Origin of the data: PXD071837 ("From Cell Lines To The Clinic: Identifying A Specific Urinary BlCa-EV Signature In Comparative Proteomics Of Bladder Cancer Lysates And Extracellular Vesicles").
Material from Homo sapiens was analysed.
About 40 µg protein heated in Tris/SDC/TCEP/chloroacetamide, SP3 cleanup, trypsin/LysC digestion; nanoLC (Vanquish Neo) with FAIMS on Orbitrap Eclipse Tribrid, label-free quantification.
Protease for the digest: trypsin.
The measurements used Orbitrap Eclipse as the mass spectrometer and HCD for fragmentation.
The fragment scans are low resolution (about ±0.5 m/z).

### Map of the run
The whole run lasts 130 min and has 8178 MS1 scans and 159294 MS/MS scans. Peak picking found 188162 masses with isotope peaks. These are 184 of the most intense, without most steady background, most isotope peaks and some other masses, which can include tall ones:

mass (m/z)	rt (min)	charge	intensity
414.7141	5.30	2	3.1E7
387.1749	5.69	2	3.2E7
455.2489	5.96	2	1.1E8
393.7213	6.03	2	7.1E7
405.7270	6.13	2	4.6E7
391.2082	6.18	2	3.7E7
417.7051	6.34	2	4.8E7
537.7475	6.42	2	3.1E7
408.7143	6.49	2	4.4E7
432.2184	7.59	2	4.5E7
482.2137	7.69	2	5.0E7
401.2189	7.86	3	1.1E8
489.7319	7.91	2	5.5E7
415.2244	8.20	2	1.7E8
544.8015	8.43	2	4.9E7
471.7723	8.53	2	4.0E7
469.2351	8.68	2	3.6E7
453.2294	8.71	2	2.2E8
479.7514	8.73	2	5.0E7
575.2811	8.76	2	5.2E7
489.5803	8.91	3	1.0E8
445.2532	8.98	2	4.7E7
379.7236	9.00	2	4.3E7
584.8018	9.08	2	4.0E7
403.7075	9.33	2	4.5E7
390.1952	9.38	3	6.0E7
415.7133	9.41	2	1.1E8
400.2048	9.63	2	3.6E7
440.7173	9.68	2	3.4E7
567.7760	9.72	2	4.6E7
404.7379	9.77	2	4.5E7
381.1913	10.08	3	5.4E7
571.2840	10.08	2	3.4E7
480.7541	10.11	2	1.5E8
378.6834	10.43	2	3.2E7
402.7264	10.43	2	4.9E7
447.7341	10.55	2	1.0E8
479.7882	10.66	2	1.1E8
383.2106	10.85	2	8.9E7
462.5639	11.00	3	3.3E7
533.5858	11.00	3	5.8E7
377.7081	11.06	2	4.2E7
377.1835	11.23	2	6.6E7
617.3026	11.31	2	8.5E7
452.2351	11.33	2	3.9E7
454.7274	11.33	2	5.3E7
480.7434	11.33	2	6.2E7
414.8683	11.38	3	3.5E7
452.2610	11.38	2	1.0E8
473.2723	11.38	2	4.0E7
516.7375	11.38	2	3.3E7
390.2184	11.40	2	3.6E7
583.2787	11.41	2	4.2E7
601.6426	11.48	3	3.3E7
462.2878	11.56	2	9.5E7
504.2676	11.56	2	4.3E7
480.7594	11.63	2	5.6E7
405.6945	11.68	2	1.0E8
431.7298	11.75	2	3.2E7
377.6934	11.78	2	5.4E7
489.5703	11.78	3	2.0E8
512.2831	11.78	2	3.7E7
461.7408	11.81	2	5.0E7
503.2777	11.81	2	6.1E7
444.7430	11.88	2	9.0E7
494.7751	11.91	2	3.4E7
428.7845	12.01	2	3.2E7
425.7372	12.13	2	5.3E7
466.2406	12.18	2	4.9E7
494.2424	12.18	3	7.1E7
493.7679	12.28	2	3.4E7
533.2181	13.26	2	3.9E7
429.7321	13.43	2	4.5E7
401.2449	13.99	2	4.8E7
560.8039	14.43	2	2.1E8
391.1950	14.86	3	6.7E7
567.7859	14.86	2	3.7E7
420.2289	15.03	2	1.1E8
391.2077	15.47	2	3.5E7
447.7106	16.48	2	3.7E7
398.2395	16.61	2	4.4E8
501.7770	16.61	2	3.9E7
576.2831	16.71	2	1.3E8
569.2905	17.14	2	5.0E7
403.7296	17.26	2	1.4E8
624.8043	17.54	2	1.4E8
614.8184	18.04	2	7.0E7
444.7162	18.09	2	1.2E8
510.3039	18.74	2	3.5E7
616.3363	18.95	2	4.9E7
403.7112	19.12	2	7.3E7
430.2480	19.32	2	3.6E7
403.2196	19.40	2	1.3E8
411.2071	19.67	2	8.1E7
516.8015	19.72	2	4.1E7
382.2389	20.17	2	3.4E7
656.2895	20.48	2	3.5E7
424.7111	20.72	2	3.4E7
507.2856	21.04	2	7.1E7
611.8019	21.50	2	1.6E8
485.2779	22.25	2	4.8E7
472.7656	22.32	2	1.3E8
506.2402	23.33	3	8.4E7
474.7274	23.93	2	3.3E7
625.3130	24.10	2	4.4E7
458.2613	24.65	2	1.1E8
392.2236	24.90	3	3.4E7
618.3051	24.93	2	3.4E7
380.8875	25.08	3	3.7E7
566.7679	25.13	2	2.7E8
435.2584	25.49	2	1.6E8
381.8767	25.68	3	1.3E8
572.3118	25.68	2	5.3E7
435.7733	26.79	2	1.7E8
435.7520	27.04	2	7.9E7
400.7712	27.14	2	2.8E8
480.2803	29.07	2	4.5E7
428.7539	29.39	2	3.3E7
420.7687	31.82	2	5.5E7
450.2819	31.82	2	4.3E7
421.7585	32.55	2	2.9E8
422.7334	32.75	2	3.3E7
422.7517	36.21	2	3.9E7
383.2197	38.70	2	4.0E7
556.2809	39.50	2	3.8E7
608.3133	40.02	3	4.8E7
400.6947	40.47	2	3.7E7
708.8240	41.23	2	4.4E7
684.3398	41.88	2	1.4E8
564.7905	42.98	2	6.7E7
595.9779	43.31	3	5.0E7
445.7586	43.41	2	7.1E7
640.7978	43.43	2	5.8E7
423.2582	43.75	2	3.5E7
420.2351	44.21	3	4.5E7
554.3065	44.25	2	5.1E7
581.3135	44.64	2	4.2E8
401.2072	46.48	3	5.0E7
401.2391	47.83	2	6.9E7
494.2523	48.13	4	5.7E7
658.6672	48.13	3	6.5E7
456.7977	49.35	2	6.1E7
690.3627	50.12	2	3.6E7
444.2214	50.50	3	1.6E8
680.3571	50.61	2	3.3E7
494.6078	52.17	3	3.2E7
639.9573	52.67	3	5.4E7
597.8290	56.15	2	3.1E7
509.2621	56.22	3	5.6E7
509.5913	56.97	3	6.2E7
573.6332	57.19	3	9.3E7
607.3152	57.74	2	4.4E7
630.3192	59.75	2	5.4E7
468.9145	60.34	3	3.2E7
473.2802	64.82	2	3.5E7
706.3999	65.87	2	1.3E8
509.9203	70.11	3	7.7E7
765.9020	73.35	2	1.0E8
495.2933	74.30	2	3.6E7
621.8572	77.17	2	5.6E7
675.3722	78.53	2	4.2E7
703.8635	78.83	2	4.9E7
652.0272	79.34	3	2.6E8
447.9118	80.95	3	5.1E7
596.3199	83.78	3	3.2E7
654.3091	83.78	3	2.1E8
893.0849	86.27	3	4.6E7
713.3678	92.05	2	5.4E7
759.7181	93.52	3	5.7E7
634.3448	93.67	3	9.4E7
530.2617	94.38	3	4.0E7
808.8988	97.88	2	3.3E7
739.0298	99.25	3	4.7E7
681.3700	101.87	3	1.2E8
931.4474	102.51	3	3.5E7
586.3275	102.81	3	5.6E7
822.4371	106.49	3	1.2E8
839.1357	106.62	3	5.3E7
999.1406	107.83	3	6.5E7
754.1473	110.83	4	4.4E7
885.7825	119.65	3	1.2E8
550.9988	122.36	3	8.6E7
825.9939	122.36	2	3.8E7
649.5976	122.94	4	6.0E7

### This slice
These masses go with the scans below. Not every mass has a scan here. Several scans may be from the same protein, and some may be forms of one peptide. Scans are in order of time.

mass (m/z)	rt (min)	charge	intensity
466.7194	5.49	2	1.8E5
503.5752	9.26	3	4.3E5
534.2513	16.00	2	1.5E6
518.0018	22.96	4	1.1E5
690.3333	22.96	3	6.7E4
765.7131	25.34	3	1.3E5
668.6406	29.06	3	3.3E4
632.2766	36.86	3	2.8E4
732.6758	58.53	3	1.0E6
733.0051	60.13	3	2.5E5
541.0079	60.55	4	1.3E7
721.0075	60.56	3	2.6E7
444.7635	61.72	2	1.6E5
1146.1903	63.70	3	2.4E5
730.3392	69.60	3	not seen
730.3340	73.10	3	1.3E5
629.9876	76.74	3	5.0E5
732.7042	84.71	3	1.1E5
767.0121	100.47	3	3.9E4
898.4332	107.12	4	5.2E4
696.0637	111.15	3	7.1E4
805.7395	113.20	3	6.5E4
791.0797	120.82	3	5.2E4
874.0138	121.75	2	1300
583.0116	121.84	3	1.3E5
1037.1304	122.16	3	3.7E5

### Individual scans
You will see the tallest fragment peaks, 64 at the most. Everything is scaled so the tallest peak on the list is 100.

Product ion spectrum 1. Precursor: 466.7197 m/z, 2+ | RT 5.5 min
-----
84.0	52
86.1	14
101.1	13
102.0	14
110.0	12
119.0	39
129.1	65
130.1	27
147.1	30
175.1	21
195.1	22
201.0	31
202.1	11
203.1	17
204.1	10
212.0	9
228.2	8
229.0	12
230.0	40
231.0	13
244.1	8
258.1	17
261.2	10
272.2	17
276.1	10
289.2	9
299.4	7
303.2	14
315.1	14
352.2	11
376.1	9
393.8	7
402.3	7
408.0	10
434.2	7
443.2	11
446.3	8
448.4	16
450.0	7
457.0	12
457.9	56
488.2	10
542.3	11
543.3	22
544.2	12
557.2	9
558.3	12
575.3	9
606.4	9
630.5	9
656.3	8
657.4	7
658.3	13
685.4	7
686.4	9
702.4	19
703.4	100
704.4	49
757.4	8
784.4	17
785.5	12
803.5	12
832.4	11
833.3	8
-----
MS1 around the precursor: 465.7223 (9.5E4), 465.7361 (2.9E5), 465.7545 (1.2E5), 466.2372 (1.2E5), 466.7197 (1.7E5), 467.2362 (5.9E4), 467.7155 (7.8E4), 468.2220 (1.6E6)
Sequences that fit: {"TQPTEDNK": "high"}
From: DNA (cytosine-5)-methyltransferase 1 (DNMT1, P26358)
Peak annotations: 147.1 = y1+ | 261.2 = y2+ | 376.1 = y3+ | 606.4 = y5+ | 703.4 = y6+ | 352.2 = y6++ | 230.0 = b2+ | 557.2 = b5+ | 129.1 = y1-H2O+ | 488.2 = y4-NH3+ | 685.4 = y6-H2O+ | 212.0 = b2-H2O+ | 244.1 = y2-NH3+ or y4-H2O++ | 457.9 = parent-H2O++ | 704.4 = y6+ isotope

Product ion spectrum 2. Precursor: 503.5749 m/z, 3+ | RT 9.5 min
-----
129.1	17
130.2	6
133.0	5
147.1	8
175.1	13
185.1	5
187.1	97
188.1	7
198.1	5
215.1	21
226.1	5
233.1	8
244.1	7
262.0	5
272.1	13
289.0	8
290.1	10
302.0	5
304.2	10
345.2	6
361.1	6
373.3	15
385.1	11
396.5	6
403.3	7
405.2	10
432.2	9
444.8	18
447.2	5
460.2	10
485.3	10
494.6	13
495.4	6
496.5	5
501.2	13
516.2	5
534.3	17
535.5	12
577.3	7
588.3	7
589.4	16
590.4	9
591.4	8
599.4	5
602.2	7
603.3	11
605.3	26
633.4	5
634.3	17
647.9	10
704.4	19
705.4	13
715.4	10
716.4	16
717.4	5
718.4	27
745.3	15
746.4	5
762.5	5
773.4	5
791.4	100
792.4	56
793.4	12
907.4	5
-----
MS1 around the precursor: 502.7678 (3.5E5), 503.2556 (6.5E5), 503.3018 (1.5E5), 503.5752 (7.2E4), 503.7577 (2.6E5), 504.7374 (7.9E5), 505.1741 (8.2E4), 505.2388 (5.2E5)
Sequences that fit: {"SDSGTAAQTSLDIDK": "high"}
From: BRCA1-A complex subunit RAP80 (UIMC1, Q96RL1)
Peak annotations: 147.1 = y1+ | 603.3 = y5+ | 791.4 = y7+ | 396.5 = y7++ | 460.2 = y8++ | 290.1 = b3+ | 718.4 = b8+ | 129.1 = y1-H2O+ | 244.1 = y2-H2O+ | 773.4 = y7-H2O+ | 185.1 = b2-H2O+ | 272.1 = b3-H2O+ | 444.8 = b10-H2O++ | 175.1 = a2+ | 501.2 = b6-H2O+ or b11-H2O++ | 792.4 = y7+ isotope

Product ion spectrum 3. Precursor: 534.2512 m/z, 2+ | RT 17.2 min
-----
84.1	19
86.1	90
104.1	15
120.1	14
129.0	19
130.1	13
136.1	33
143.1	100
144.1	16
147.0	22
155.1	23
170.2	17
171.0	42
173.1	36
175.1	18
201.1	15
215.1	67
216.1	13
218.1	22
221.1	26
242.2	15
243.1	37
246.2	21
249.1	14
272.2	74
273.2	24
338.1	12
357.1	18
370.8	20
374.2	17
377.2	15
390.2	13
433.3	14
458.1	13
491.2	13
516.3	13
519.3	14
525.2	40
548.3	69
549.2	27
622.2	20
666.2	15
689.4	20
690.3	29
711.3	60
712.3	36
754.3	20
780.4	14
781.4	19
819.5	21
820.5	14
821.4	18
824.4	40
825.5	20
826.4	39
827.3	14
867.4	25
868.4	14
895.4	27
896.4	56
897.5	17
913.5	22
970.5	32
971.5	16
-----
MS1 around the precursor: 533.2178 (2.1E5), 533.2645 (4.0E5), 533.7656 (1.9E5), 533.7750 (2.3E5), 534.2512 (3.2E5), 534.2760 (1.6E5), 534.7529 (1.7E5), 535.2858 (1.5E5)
Sequences that fit: {"AAVC(+57.02)FAESGR": "fairly high", "PGSGFTNTMR": "very low"}
From: Zinc finger protein 518B (ZNF518B, Q9C0D4)
Peak annotations (top candidate): 175.1 = y1+ | 519.3 = y5+ | 666.2 = y6+ | 826.4 = y7+ | 143.1 = b2+ | 242.2 = b3+ | 374.2 = a4+ | 525.2 = parent-H2O++ | 120.1 = imm(F) | 827.3 = y7+ isotope

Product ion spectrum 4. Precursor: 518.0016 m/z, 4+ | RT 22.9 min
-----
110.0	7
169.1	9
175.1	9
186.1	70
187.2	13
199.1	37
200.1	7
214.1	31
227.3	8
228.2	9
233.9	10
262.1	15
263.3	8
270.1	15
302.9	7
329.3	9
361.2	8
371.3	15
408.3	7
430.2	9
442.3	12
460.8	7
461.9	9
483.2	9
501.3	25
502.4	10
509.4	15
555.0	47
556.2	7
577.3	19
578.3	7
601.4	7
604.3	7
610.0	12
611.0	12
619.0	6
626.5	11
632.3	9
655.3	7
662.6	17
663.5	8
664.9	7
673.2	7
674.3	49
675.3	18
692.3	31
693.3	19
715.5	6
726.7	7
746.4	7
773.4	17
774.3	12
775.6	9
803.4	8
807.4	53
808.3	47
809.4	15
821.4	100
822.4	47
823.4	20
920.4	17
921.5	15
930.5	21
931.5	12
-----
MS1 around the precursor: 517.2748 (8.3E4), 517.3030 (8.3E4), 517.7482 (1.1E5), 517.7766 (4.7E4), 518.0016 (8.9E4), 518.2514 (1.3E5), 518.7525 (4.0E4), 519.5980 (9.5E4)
Sequences that fit: {"ERSQMNSQTEDHALAPVR": "high"}
From: Mitochondrial ribonuclease P catalytic subunit (PRORP, O15091)
Peak annotations: 175.1 = y1+ | 371.3 = y3+ | 186.1 = y3++ | 442.3 = y4+ | 626.5 = y6+ | 555.0 = y10++ | 619.0 = y11++ | 662.6 = y12++ | 501.3 = b4+ | 632.3 = b5+ | 746.4 = b6+ | 610.0 = y11-H2O++ | 483.2 = b4-H2O+ | 604.3 = a5+ | 110.0 = imm(H) | 502.4 = b4+ isotope

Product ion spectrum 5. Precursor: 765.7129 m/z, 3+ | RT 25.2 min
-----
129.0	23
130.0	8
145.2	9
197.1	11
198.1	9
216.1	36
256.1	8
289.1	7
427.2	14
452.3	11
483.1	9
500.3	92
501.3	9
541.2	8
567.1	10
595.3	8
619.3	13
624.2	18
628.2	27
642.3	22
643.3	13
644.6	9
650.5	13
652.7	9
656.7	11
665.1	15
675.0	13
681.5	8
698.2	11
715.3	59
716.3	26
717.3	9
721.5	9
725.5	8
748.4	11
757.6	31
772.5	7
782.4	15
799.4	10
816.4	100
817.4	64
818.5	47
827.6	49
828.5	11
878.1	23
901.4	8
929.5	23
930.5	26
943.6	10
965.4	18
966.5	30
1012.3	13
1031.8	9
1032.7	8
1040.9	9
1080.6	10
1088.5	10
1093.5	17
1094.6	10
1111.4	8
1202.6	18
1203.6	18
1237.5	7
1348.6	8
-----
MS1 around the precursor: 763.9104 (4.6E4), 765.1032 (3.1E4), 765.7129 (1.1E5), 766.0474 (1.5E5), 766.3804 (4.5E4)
Sequences that fit: {"SKPVETPPEQN(+0.98)GTLTSQPNNR": "fairly high"}
From: Synaptosomal-associated protein 29 (SNAP29, O95721)
Peak annotations: 289.1 = y2+ | 145.2 = y2++ | 500.3 = y4+ | 628.2 = y5+ | 715.3 = y6+ | 816.4 = y7+ | 929.5 = y8+ | 1202.6 = y11+ | 827.6 = y15++ | 878.1 = y16++ | 1040.9 = y19++ | 216.1 = b2+ | 541.2 = b5+ | 642.3 = b6+ | 965.4 = b9+ | 1093.5 = b10+ | 799.4 = y7-NH3+ | 1348.6 = b13-H2O+ | 675.0 = b13-H2O++ | 721.5 = y13-H2O++ or b7-H2O+ | 501.3 = y4+ isotope | 716.3 = y6+ isotope | 817.4 = y7+ isotope | 1094.6 = b10+ isotope

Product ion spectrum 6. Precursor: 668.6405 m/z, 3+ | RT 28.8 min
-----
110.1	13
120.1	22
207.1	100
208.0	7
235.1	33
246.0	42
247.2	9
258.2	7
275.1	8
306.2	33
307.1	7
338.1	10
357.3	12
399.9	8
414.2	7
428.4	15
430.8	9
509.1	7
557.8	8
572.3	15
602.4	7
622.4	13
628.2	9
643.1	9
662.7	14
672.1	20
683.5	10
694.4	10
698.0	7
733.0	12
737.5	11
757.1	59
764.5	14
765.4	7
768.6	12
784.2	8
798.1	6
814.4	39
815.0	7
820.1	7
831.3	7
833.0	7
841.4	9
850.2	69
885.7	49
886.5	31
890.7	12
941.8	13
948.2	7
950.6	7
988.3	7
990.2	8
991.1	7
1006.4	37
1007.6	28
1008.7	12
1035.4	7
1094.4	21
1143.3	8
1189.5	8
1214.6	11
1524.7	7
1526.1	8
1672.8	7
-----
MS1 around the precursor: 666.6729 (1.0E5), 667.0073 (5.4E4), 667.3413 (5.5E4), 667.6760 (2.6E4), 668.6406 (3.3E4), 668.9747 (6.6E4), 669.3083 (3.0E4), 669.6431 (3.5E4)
Sequences that fit: {"SFAAN(+0.98)GIQAHPESSTGSDAR": "fairly high"}
From: Deoxynucleotidyltransferase terminal-interacting protein 2 (DNTTIP2, Q5QJE6)
Peak annotations: 246.0 = y2+ | 1006.4 = y10+ | 1143.3 = y11+ | 572.3 = y11++ | 1214.6 = y12+ | 672.1 = y13++ | 757.1 = y15++ | 814.4 = y16++ | 850.2 = y17++ | 885.7 = y18++ | 235.1 = b2+ | 306.2 = b3+ | 275.1 = b6++ | 988.3 = y10-H2O+ | 207.1 = a2+ | 110.1 = imm(H) | 120.1 = imm(F) | 1007.6 = y10+ isotope

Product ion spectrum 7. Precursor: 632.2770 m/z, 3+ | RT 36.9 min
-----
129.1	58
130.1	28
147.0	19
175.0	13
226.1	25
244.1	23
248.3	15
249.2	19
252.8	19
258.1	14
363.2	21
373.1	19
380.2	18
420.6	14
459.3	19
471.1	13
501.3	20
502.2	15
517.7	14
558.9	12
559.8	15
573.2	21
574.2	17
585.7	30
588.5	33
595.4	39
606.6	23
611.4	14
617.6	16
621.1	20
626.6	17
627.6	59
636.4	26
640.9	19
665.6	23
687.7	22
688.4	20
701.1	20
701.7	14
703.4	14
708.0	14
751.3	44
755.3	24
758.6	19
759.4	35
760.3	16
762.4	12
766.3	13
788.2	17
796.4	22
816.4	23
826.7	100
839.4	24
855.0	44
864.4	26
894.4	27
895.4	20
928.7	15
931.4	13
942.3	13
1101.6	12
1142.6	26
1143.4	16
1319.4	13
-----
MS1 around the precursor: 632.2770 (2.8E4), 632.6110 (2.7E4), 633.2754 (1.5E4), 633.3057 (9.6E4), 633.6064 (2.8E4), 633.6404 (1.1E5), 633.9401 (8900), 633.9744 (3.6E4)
Sequences that fit: {"N(+0.98)KEDQYDHLDAADMTK": "fairly high", "NKEDQ(+0.98)YDHLDAADMTK": "very low"}
From: Heat shock 70 kDa protein 4 (HSPA4, P34932)
Peak annotations (top candidate): 147.0 = y1+ | 248.3 = y2+ | 636.4 = y6+ | 751.3 = y7+ | 864.4 = y8+ | 501.3 = y9++ | 558.9 = y10++ | 826.7 = y14++ | 244.1 = b2+ | 373.1 = b3+ | 894.4 = b7+ | 573.2 = b9++ | 129.1 = y1-H2O+ | 226.1 = b2-H2O+ | 626.6 = parent-H2O+++ | 895.4 = b7+ isotope

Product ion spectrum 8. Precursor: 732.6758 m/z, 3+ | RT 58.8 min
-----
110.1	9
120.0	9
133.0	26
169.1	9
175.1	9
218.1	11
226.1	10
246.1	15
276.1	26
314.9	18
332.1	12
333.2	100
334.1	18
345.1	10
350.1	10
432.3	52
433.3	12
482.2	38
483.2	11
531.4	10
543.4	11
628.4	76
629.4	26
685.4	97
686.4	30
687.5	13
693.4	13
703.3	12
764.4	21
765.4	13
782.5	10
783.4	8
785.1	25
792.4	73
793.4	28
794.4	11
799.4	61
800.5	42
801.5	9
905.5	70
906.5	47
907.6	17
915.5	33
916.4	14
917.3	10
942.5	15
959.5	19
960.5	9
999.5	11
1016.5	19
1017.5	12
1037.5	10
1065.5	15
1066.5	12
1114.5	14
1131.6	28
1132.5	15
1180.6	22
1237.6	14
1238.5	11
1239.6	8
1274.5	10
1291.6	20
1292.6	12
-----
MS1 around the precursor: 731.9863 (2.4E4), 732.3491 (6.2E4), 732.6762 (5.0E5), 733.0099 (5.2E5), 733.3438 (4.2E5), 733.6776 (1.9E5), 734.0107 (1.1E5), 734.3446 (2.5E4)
Sequences that fit: {"NMVHPNVIC(+57.02)DGC(+57.02)NGPVVGTR": "high"}
From: Sequestosome-1 (SQSTM1, Q13501)
Peak annotations: 175.1 = y1+ | 276.1 = y2+ | 333.2 = y3+ | 432.3 = y4+ | 531.4 = y5+ | 628.4 = y6+ | 314.9 = y6++ | 685.4 = y7+ | 799.4 = y8+ | 959.5 = y9+ | 1016.5 = y10+ | 1131.6 = y11+ | 1291.6 = y12+ | 703.3 = y13++ | 246.1 = b2+ | 345.1 = b3+ | 482.2 = b4+ | 693.4 = b6+ | 792.4 = b7+ | 905.5 = b8+ | 1065.5 = b9+ | 1180.6 = b10+ | 1237.6 = b11+ | 785.1 = b14++ | 942.5 = y9-NH3+ | 1114.5 = y11-NH3+ | 1274.5 = y12-NH3+ | 218.1 = a2+ | 764.4 = a7+ | 1037.5 = a9+ | 110.1 = imm(H) | 433.3 = y4+ isotope | 483.2 = b4+ isotope | 629.4 = y6+ isotope | 686.4 = y7+ isotope | 793.4 = b7+ isotope | 906.5 = b8+ isotope | 960.5 = y9+ isotope | 1017.5 = y10+ isotope | 1066.5 = b9+ isotope | 1132.5 = y11+ isotope | 1238.5 = b11+ isotope | 1292.6 = y12+ isotope

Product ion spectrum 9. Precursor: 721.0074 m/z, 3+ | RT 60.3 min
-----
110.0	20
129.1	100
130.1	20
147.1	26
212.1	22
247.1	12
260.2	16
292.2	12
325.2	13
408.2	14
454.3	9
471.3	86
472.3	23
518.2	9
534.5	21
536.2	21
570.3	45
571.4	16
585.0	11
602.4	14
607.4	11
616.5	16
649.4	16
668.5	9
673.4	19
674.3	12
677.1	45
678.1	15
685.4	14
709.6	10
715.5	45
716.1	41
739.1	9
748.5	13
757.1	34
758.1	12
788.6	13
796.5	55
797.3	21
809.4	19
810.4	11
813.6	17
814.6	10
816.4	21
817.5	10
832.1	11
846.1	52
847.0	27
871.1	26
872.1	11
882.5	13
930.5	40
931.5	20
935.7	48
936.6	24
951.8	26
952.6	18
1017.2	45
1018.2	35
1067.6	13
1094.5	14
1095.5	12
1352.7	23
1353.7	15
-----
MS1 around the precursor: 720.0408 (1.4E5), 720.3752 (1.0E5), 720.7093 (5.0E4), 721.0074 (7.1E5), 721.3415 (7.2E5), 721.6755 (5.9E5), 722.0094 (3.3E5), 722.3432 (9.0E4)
Sequences that fit: {"KYEDIC(+57.02)PSTHNMDVPNIK": "high"}
From: Eukaryotic translation initiation factor 5A-1 (EIF5A, P63241) (or a close relative)
Peak annotations: 147.1 = y1+ | 260.2 = y2+ | 471.3 = y4+ | 570.3 = y5+ | 685.4 = y6+ | 816.4 = y7+ | 930.5 = y8+ | 1067.6 = y9+ | 534.5 = y9++ | 585.0 = y10++ | 1352.7 = y12+ | 677.1 = y12++ | 757.1 = y13++ | 813.6 = y14++ | 871.1 = y15++ | 935.7 = y16++ | 1017.2 = y17++ | 292.2 = b2+ | 536.2 = b4+ | 649.4 = b5+ | 325.2 = b5++ | 809.4 = b6+ | 1094.5 = b9+ | 616.5 = b10++ | 673.4 = b11++ | 739.1 = b12++ | 796.5 = b13++ | 846.1 = b14++ | 951.8 = b16++ | 129.1 = y1-H2O+ | 518.2 = b4-H2O+ | 607.4 = b10-H2O++ | 110.0 = imm(H) | 472.3 = y4+ isotope | 571.4 = y5+ isotope | 810.4 = b6+ isotope | 817.5 = y7+ isotope | 931.5 = y8+ isotope | 1095.5 = b9+ isotope | 1353.7 = y12+ isotope

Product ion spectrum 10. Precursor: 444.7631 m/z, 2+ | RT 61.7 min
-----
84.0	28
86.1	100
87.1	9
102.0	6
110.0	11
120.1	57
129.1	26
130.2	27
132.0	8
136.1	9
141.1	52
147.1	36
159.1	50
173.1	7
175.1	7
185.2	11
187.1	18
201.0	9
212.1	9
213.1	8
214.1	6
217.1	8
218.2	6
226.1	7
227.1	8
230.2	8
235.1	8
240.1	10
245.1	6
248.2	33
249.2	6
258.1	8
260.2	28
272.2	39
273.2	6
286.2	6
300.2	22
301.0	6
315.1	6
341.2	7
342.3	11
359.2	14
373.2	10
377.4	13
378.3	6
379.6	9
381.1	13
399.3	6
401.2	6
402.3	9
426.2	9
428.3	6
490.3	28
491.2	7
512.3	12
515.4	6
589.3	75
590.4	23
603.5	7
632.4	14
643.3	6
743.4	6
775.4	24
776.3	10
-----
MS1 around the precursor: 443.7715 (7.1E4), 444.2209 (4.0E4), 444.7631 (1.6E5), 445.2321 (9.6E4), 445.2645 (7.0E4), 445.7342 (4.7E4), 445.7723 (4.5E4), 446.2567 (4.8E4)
Sequences that fit: {"LWVLETK": "high"}
From: WD repeat-containing protein 43 (WDR43, Q15061)
Peak annotations: 147.1 = y1+ | 248.2 = y2+ | 490.3 = y4+ | 589.3 = y5+ | 775.4 = y6+ | 300.2 = b2+ | 399.3 = b3+ | 512.3 = b4+ | 129.1 = y1-H2O+ | 230.2 = y2-H2O+ | 359.2 = y3-H2O+ | 381.1 = b3-H2O+ | 272.2 = a2+ | 159.1 = imm(W) | 491.2 = y4+ isotope | 590.4 = y5+ isotope | 776.3 = y6+ isotope

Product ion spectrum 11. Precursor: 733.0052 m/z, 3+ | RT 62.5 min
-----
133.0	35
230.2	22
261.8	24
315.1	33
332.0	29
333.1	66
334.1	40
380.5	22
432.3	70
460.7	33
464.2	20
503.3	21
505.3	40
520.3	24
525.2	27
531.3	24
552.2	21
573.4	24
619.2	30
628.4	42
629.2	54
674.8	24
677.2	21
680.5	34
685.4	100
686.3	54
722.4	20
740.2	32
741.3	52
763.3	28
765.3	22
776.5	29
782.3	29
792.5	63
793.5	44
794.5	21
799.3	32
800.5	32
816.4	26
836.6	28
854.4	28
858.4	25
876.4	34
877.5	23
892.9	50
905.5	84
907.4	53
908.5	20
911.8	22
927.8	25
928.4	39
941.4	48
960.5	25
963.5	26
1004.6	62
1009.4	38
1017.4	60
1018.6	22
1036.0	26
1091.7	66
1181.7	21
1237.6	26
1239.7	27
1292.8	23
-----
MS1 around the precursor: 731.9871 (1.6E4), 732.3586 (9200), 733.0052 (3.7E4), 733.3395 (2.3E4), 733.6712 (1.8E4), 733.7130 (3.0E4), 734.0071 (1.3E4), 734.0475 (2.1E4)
Sequences that fit: {"NMVHPNVIC(+57.02)DGC(+57.02)N(+0.98)GPVVGTR": "low"}
From: Sequestosome-1 (SQSTM1, Q13501), if the peptide is right
Peak annotations: 333.1 = y3+ | 432.3 = y4+ | 531.3 = y5+ | 628.4 = y6+ | 685.4 = y7+ | 960.5 = y9+ | 1017.4 = y10+ | 1292.8 = y12+ | 858.4 = y16++ | 792.5 = b7+ | 905.5 = b8+ | 1237.6 = b11+ | 619.2 = b11++ | 464.2 = b4-H2O+ | 776.5 = b14-H2O++ | 686.3 = y7+ isotope | 1018.6 = y10+ isotope

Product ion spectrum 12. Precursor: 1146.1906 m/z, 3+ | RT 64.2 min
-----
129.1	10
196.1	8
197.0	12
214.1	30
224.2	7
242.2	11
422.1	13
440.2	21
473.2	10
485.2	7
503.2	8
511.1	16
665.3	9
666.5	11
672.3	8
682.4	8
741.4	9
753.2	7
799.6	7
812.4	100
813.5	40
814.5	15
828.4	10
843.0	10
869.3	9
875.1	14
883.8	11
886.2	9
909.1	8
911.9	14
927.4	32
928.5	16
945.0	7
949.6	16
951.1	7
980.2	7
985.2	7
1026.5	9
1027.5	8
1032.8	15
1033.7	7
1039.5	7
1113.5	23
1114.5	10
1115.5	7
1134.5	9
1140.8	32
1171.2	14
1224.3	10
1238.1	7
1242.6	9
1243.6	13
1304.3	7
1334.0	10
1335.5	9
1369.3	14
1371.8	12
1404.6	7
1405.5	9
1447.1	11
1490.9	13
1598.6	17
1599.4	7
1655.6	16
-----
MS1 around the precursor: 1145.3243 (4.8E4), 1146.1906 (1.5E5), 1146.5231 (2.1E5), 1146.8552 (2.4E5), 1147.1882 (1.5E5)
Sequences that fit: {"QLSQATAAATNHTTDN(+0.98)GVGPEEESVDPNQYYK": "very low", "QLSQATAAATNHTTDNGVGPEEESVDPN(+0.98)QYYK": "very low", "QLSQATAAATNHTTDNGVGPEEESVDPNQ(+0.98)YYK": "very low"}
From: Lysine--tRNA ligase (KARS1, Q15046), if the peptide is right
Peak annotations (top candidate): 473.2 = y3+ | 812.4 = y6+ | 927.4 = y7+ | 1026.5 = y8+ | 1113.5 = y9+ | 1242.6 = y10+ | 1371.8 = y11+ | 799.6 = y13++ | 828.4 = y14++ | 1334.0 = y24++ | 1369.3 = y25++ | 1404.6 = y26++ | 1490.9 = y28++ | 1598.6 = y30++ | 242.2 = b2+ | 129.1 = y1-H2O+ | 224.2 = b2-H2O+ | 440.2 = b4-NH3+ | 682.4 = b7-H2O+ | 1039.5 = b11-H2O+ | 1304.3 = b26-H2O++ | 214.1 = a2+ | 911.9 = b19-NH3++ or b19-H2O++ | 813.5 = y6+ isotope | 928.5 = y7+ isotope | 1114.5 = y9+ isotope

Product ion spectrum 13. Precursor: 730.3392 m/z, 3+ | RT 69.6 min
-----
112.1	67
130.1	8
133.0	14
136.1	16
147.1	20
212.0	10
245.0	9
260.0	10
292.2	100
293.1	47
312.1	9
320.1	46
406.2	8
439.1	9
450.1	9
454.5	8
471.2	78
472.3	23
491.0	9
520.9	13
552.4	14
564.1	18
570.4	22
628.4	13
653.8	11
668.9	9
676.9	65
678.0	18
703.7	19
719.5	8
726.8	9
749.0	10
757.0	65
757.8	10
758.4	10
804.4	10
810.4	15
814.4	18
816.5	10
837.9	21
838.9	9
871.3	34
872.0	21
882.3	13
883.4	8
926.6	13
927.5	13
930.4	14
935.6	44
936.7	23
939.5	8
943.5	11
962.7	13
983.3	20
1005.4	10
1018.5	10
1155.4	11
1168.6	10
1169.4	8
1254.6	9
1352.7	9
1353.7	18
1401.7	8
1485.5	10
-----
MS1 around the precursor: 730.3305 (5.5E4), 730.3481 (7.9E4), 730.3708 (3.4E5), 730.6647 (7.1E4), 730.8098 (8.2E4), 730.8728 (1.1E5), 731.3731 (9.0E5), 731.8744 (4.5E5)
Sequences that fit: {"(+27.99)-KYEDIC(+57.02)PSTHNMDVPNIK": "low", "K(+27.99)YEDIC(+57.02)PSTHNMDVPNIK": "low"}
From: Eukaryotic translation initiation factor 5A-1 (EIF5A, P63241) (or a close relative)
Peak annotations (top candidate): 147.1 = y1+ | 260.0 = y2+ | 471.2 = y4+ | 570.4 = y5+ | 816.5 = y7+ | 930.4 = y8+ | 1168.6 = y10+ | 628.4 = y11++ | 1352.7 = y12+ | 676.9 = y12++ | 757.0 = y13++ | 871.3 = y15++ | 935.6 = y16++ | 320.1 = b2+ | 564.1 = b4+ | 810.4 = b13++ | 804.4 = y14-H2O++ | 926.6 = y16-H2O++ | 292.2 = a2+ | 136.1 = imm(Y) | 472.3 = y4+ isotope | 1169.4 = y10+ isotope

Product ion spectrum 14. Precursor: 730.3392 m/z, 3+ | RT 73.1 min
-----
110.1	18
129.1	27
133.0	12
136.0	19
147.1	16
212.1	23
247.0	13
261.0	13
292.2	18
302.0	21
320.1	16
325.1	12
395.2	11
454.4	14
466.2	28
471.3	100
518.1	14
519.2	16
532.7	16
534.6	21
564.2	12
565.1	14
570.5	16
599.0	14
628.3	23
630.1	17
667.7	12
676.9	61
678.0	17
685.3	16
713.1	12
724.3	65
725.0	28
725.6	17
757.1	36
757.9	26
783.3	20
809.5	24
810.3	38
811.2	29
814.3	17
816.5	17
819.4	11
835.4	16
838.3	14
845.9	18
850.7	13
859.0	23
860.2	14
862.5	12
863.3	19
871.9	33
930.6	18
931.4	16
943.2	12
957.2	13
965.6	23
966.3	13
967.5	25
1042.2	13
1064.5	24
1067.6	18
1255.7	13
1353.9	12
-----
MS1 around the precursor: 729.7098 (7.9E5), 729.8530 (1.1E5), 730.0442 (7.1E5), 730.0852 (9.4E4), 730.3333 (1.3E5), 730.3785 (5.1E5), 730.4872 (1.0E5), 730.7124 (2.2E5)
Sequences that fit: {"(+27.99)-KYEDIC(+57.02)PSTHNMDVPNIK": "low", "K(+27.99)YEDIC(+57.02)PSTHNMDVPNIK": "very low"}
From: Eukaryotic translation initiation factor 5A-1 (EIF5A, P63241) (or a close relative), if the peptide is right
Peak annotations (top candidate): 147.1 = y1+ | 471.3 = y4+ | 570.5 = y5+ | 685.3 = y6+ | 816.5 = y7+ | 930.6 = y8+ | 1067.6 = y9+ | 534.6 = y9++ | 1255.7 = y11+ | 628.3 = y11++ | 676.9 = y12++ | 757.1 = y13++ | 320.1 = b2+ | 564.2 = b4+ | 630.1 = b10++ | 810.3 = b13++ | 965.6 = b16++ | 819.4 = b6-H2O+ | 292.2 = a2+ | 129.1 = a1+ or y1-H2O+ | 724.3 = parent-H2O+++ | 110.1 = imm(H) | 136.0 = imm(Y)

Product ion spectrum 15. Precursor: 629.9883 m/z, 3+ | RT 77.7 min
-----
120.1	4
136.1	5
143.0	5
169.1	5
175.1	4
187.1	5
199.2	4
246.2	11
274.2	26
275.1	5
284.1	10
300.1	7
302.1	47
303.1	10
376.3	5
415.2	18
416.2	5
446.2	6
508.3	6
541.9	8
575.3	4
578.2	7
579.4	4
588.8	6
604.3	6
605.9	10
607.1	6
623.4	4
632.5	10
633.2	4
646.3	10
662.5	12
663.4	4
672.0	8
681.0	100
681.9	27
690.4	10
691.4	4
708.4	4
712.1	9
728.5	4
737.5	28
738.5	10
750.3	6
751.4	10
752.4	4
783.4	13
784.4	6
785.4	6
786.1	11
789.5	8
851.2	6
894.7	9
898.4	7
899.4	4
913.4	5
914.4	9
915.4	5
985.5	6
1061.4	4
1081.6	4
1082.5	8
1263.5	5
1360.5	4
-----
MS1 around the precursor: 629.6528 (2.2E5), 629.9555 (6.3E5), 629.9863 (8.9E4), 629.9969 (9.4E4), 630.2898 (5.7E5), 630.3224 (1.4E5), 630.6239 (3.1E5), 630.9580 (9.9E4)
Sequences that fit: not identified

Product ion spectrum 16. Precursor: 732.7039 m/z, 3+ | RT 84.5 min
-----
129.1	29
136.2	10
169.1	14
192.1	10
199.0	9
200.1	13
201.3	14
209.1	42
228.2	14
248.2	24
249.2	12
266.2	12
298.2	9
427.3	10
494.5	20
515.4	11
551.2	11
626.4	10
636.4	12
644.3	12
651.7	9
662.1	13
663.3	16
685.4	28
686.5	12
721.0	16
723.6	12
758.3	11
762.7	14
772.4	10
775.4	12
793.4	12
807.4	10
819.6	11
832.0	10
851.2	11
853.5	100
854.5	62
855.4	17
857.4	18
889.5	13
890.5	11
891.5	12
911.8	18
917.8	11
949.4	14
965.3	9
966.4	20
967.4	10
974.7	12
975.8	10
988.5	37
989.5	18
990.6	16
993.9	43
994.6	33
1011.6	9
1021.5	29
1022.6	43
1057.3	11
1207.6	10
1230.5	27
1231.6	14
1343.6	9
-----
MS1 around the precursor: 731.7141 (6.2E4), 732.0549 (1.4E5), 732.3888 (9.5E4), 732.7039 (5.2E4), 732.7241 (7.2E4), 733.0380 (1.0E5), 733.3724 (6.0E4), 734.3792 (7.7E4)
Sequences that fit: {"ARQQDEEMLELPAPAEVAAK": "fairly high"}
From: DNA mismatch repair protein Mlh1 (MLH1, P40692)
Peak annotations: 685.4 = y7+ | 853.5 = y9+ | 427.3 = y9++ | 228.2 = b2+ | 857.4 = b7+ | 988.5 = b8+ | 551.2 = b9++ | 1230.5 = b10+ | 1343.6 = b11+ | 721.0 = b12++ | 200.1 = a2+ or y2-H2O+ | 686.5 = y7+ isotope | 854.5 = y9+ isotope | 989.5 = b8+ isotope | 1231.6 = b10+ isotope

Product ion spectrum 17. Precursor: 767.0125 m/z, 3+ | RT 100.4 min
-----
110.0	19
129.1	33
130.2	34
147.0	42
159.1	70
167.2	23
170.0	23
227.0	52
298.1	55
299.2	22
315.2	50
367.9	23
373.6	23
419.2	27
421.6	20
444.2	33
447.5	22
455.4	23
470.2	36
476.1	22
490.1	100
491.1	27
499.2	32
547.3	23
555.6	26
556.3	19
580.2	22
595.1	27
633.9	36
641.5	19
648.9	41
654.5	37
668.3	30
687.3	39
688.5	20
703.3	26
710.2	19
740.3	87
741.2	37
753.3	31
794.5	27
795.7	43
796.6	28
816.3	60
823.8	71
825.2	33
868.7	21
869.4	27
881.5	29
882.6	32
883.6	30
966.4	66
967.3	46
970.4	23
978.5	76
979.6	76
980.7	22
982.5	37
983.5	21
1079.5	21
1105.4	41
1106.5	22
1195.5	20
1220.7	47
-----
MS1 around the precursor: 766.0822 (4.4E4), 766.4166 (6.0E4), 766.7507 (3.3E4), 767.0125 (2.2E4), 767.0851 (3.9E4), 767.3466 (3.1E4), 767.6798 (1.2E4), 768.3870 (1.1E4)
Sequences that fit: {"YRMEC(+57.02)PEIDC(+57.02)EEGWALLK": "high"}
From: Antiviral innate immune response effector IFIT1 (IFIT1, P09914)
Peak annotations: 147.0 = y1+ | 444.2 = y4+ | 687.3 = y6+ | 816.3 = y7+ | 1105.4 = y9+ | 1220.7 = y10+ | 580.2 = b4+ | 740.3 = b5+ | 419.2 = b6++ | 966.4 = b7+ | 1079.5 = b8+ | 129.1 = y1-H2O+ | 159.1 = imm(W) | 741.2 = b5+ isotope | 967.3 = b7+ isotope | 1106.5 = y9+ isotope

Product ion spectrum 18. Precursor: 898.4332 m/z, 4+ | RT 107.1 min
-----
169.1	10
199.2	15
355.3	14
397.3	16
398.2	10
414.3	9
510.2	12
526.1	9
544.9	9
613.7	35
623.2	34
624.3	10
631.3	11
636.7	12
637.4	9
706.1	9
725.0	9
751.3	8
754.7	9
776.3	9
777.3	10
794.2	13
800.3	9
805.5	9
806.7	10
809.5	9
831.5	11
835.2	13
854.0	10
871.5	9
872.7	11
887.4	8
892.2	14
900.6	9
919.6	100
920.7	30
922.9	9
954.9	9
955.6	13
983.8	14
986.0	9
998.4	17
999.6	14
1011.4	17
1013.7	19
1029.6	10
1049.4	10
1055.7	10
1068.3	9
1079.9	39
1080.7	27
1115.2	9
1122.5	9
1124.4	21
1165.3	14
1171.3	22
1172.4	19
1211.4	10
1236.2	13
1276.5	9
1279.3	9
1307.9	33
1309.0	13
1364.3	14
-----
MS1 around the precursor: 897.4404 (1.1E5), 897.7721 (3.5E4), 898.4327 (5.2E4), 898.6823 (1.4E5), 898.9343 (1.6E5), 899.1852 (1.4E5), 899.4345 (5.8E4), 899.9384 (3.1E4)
Sequences that fit: {"ILQPALDLLGSEDDDSAPETTGHGFPHFSEAPAR": "fairly high"}
From: DNA-directed primase/polymerase protein (PRIMPOL, Q96LW4)
Peak annotations: 414.3 = y4+ | 777.3 = y7+ | 1011.4 = y9+ | 806.7 = y15++ | 919.6 = y17++ | 613.7 = y17+++ | 954.9 = y18++ | 998.4 = y19++ | 1171.3 = y22++ | 1279.3 = y24++ | 1307.9 = y25++ | 1364.3 = y26++ | 986.0 = y28+++ | 1079.9 = y31+++ | 1122.5 = y32+++ | 355.3 = b3+ | 751.3 = b7+ | 397.3 = y4-NH3+ | 199.2 = a2+

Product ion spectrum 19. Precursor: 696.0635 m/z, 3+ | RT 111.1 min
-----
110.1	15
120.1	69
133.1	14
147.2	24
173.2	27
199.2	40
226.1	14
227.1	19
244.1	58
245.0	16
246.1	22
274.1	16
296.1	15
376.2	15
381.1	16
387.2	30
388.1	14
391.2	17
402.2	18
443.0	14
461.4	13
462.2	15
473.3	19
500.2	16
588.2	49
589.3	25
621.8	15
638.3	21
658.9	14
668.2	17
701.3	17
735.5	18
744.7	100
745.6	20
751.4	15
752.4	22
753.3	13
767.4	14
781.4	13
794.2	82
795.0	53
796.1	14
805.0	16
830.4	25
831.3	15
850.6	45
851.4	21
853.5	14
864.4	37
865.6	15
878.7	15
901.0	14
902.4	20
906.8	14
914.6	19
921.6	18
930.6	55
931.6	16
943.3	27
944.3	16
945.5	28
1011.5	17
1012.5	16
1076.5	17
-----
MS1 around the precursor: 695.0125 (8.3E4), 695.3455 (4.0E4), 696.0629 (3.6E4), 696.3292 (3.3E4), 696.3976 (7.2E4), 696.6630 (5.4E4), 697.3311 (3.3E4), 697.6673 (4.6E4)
Sequences that fit: {"LIC(+57.02)LVTGSPSIRDVIAFPK": "high"}
From: Aspartate--tRNA ligase, mitochondrial (DARS2, Q6PI48)
Peak annotations: 147.2 = y1+ | 244.1 = y2+ | 391.2 = y3+ | 462.2 = y4+ | 945.5 = y8+ | 473.3 = y8++ | 621.8 = y11++ | 744.7 = y14++ | 794.2 = y15++ | 850.6 = y16++ | 930.6 = y17++ | 227.1 = b2+ | 387.2 = b3+ | 500.2 = b4+ | 226.1 = y2-H2O+ | 199.2 = a2+ | 120.1 = imm(F)

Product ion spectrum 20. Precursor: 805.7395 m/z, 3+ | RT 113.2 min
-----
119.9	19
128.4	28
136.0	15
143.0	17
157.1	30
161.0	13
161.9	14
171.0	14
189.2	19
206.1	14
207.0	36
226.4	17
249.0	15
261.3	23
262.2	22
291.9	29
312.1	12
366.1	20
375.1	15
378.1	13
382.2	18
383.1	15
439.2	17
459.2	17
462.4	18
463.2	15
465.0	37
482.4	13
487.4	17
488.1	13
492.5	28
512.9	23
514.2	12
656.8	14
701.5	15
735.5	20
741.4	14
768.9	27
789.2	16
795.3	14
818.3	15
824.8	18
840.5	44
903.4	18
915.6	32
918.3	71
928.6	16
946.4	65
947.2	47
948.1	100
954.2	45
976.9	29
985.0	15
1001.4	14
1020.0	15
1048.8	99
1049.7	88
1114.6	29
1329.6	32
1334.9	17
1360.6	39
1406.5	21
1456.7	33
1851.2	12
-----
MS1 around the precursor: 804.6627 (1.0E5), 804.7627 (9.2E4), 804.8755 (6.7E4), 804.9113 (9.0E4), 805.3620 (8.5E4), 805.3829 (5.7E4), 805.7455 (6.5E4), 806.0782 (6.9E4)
Sequences that fit: {"STMGFGFTIIGGDRPDEFLQVK": "fairly high"}
From: Membrane-associated guanylate kinase, WW and PDZ domain-containing protein 3 (MAGI3, Q5TCQ9)
Peak annotations: 487.4 = y4+ | 382.2 = y6++ | 1360.6 = y12+ | 918.3 = y16++ | 946.4 = y17++ | 1020.0 = y18++ | 1048.8 = y19++ | 171.0 = b2-H2O+ | 161.0 = a2+ or b3++ | 189.2 = b2+ or b4++ | 1114.6 = y9-NH3+ or y20++ | 119.9 = imm(F)

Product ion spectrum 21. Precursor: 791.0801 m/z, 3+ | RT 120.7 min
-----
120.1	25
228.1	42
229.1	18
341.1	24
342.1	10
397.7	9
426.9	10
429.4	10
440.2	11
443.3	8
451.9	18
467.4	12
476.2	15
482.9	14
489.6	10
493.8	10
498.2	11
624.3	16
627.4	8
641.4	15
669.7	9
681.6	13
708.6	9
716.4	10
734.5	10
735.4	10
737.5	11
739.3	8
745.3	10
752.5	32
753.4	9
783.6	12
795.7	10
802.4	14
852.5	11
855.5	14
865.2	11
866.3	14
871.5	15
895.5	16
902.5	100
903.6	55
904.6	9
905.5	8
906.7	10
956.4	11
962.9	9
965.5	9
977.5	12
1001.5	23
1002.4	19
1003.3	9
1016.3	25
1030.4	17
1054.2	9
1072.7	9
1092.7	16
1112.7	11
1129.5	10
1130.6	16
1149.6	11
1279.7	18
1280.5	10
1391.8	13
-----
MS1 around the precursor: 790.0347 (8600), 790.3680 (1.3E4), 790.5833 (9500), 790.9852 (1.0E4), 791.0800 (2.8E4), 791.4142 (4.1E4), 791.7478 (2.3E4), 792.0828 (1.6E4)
Sequences that fit: {"VQIPGLENLQMFVPDTLAEEK": "fairly high"}
From: Mitogen-activated protein kinase kinase kinase 4 (MAP3K4, Q9Y6R4)
Peak annotations: 476.2 = y4+ | 902.5 = y8+ | 451.9 = y8++ | 1001.5 = y9+ | 1279.7 = y11+ | 1016.3 = y18++ | 1072.7 = y19++ | 228.1 = b2+ | 341.1 = b3+ | 737.5 = b7+ | 1130.6 = y10-H2O+ | 120.1 = imm(F) | 903.6 = y8+ isotope | 1280.5 = y11+ isotope

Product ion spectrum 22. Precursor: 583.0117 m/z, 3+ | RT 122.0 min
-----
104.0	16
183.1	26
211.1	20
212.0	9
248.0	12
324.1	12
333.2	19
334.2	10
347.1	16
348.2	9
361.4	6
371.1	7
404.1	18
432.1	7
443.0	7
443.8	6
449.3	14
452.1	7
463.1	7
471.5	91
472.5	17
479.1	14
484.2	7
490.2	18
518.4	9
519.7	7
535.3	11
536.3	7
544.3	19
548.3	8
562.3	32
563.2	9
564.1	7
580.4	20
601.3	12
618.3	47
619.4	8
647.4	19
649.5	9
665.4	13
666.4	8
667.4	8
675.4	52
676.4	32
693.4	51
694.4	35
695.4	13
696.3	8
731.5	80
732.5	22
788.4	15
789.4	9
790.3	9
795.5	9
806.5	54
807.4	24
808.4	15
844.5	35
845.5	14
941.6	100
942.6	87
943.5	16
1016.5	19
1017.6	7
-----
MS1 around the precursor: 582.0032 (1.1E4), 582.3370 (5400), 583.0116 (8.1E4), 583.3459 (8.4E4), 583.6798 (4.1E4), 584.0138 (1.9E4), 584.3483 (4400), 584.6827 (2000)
Sequences that fit: {"MPLHTIIPLLQELTK": "high"}
From: WD repeat-containing protein 43 (WDR43, Q15061)
Peak annotations: 361.4 = y3+ | 490.2 = y4+ | 618.3 = y5+ | 731.5 = y6+ | 844.5 = y7+ | 941.6 = y8+ | 471.5 = y8++ | 580.4 = b5+ | 693.4 = b6+ | 347.1 = b6++ | 806.5 = b7+ | 404.1 = b7++ | 1016.5 = b9+ | 211.1 = b2-H2O+ | 562.3 = b5-H2O+ | 675.4 = b6-H2O+ | 788.4 = b7-H2O+ | 665.4 = a6+ | 563.2 = b5-H2O+ isotope | 619.4 = y5+ isotope | 732.5 = y6+ isotope | 789.4 = b7-H2O+ isotope | 807.4 = b7+ isotope | 845.5 = y7+ isotope | 1017.6 = b9+ isotope

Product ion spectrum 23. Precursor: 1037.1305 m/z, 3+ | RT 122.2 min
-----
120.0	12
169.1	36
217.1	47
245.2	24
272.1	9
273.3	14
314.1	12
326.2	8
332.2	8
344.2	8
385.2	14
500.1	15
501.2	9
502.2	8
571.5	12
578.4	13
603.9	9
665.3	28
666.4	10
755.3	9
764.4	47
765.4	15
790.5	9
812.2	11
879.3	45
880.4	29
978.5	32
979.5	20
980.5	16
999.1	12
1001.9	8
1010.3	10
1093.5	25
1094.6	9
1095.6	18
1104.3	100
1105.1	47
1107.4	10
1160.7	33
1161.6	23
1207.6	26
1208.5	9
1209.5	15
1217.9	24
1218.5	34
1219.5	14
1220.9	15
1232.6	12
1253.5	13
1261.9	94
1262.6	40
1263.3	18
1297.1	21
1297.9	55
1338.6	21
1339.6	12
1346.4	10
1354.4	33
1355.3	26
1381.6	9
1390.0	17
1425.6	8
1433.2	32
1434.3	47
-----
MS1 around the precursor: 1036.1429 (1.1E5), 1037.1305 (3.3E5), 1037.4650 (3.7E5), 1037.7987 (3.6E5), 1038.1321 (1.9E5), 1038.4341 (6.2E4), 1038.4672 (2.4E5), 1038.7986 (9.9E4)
Sequences that fit: {"LMSANASDLPLSIEC(+57.02)FMNDVDVSGTMNR plus a sodium ion in place of a proton (+21.982 Da), site not determined": "fairly high"}
From: Heat shock 70 kDa protein 4 (HSPA4, P34932)
Peak annotations: 578.4 = y5+ | 665.3 = y6+ | 764.4 = y7+ | 879.3 = y8+ | 978.5 = y9+ | 1093.5 = y10+ | 1207.6 = y11+ | 1338.6 = y12+ | 999.1 = y17++ | 1104.3 = y19++ | 1160.7 = y20++ | 1218.5 = y21++ | 1261.9 = y22++ | 1297.1 = y23++ | 1354.4 = y24++ | 1390.0 = y25++ | 1433.2 = y26++ | 245.2 = b2+ | 332.2 = b3+ | 790.5 = b8+ | 272.1 = y2-NH3+ | 314.1 = b3-H2O+ | 385.2 = b4-H2O+ | 500.1 = b5-NH3+ | 217.1 = a2+ | 120.0 = imm(F) | 666.4 = y6+ isotope | 765.4 = y7+ isotope | 880.4 = y8+ isotope | 979.5 = y9+ isotope | 1094.6 = y10+ isotope | 1208.5 = y11+ isotope | 1339.6 = y12+ isotope

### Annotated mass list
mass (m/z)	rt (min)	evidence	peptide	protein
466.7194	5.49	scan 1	TQPTEDNK	DNMT1
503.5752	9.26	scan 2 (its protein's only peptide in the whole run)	SDSGTAAQTSLDIDK	UIMC1 (rests on one peptide)
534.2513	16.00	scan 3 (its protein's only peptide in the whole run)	AAVC(+57.02)FAESGR	ZNF518B (rests on one peptide)
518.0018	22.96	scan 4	ERSQMNSQTEDHALAPVR	PRORP
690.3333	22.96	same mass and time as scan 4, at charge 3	ERSQMNSQTEDHALAPVR	PRORP
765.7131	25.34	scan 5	SKPVETPPEQN(+0.98)GTLTSQPNNR	SNAP29
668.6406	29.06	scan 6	SFAAN(+0.98)GIQAHPESSTGSDAR	DNTTIP2
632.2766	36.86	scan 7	N(+0.98)KEDQYDHLDAADMTK (site uncertain)	HSPA4
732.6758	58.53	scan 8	NMVHPNVIC(+57.02)DGC(+57.02)NGPVVGTR	SQSTM1
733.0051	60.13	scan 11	NMVHPNVIC(+57.02)DGC(+57.02)N(+0.98)GPVVGTR (only a guess)	SQSTM1, if the peptide is right
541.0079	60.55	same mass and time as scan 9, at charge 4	KYEDIC(+57.02)PSTHNMDVPNIK	EIF5A (or a close relative)
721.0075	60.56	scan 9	KYEDIC(+57.02)PSTHNMDVPNIK	EIF5A (or a close relative)
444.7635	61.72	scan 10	LWVLETK	WDR43
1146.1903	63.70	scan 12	QLSQATAAATNHTTDN(+0.98)GVGPEEESVDPNQYYK (only a guess)	KARS1, if the peptide is right
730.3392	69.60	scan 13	(+27.99)-KYEDIC(+57.02)PSTHNMDVPNIK (site uncertain)	EIF5A (or a close relative)
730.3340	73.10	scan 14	(+27.99)-KYEDIC(+57.02)PSTHNMDVPNIK (only a guess)	EIF5A (or a close relative), if the peptide is right
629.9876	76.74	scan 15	unknown	-
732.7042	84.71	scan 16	ARQQDEEMLELPAPAEVAAK	MLH1
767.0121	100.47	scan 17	YRMEC(+57.02)PEIDC(+57.02)EEGWALLK	IFIT1
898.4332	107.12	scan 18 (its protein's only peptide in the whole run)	ILQPALDLLGSEDDDSAPETTGHGFPHFSEAPAR	PRIMPOL (rests on one peptide)
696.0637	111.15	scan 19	LIC(+57.02)LVTGSPSIRDVIAFPK	DARS2
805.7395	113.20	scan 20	STMGFGFTIIGGDRPDEFLQVK	MAGI3
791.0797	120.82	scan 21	VQIPGLENLQMFVPDTLAEEK	MAP3K4
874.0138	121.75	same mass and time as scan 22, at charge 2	MPLHTIIPLLQELTK	WDR43
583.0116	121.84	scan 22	MPLHTIIPLLQELTK	WDR43
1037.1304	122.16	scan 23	LMSANASDLPLSIEC(+57.02)FMNDVDVSGTMNR and a sodium ion in place of a proton (+21.982 Da), position not fixed by the fragments	HSPA4

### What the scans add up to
- Scans 7 and 23: 2 peptides of Heat shock 70 kDa protein 4 (HSPA4, P34932). These scans cover residues 276-303 and 718-733 of its 840 residues.
- Scans 10 and 22: 2 peptides of WD repeat-containing protein 43 (WDR43, Q15061). These scans cover residues 192-198 and 497-511 of its 677 residues.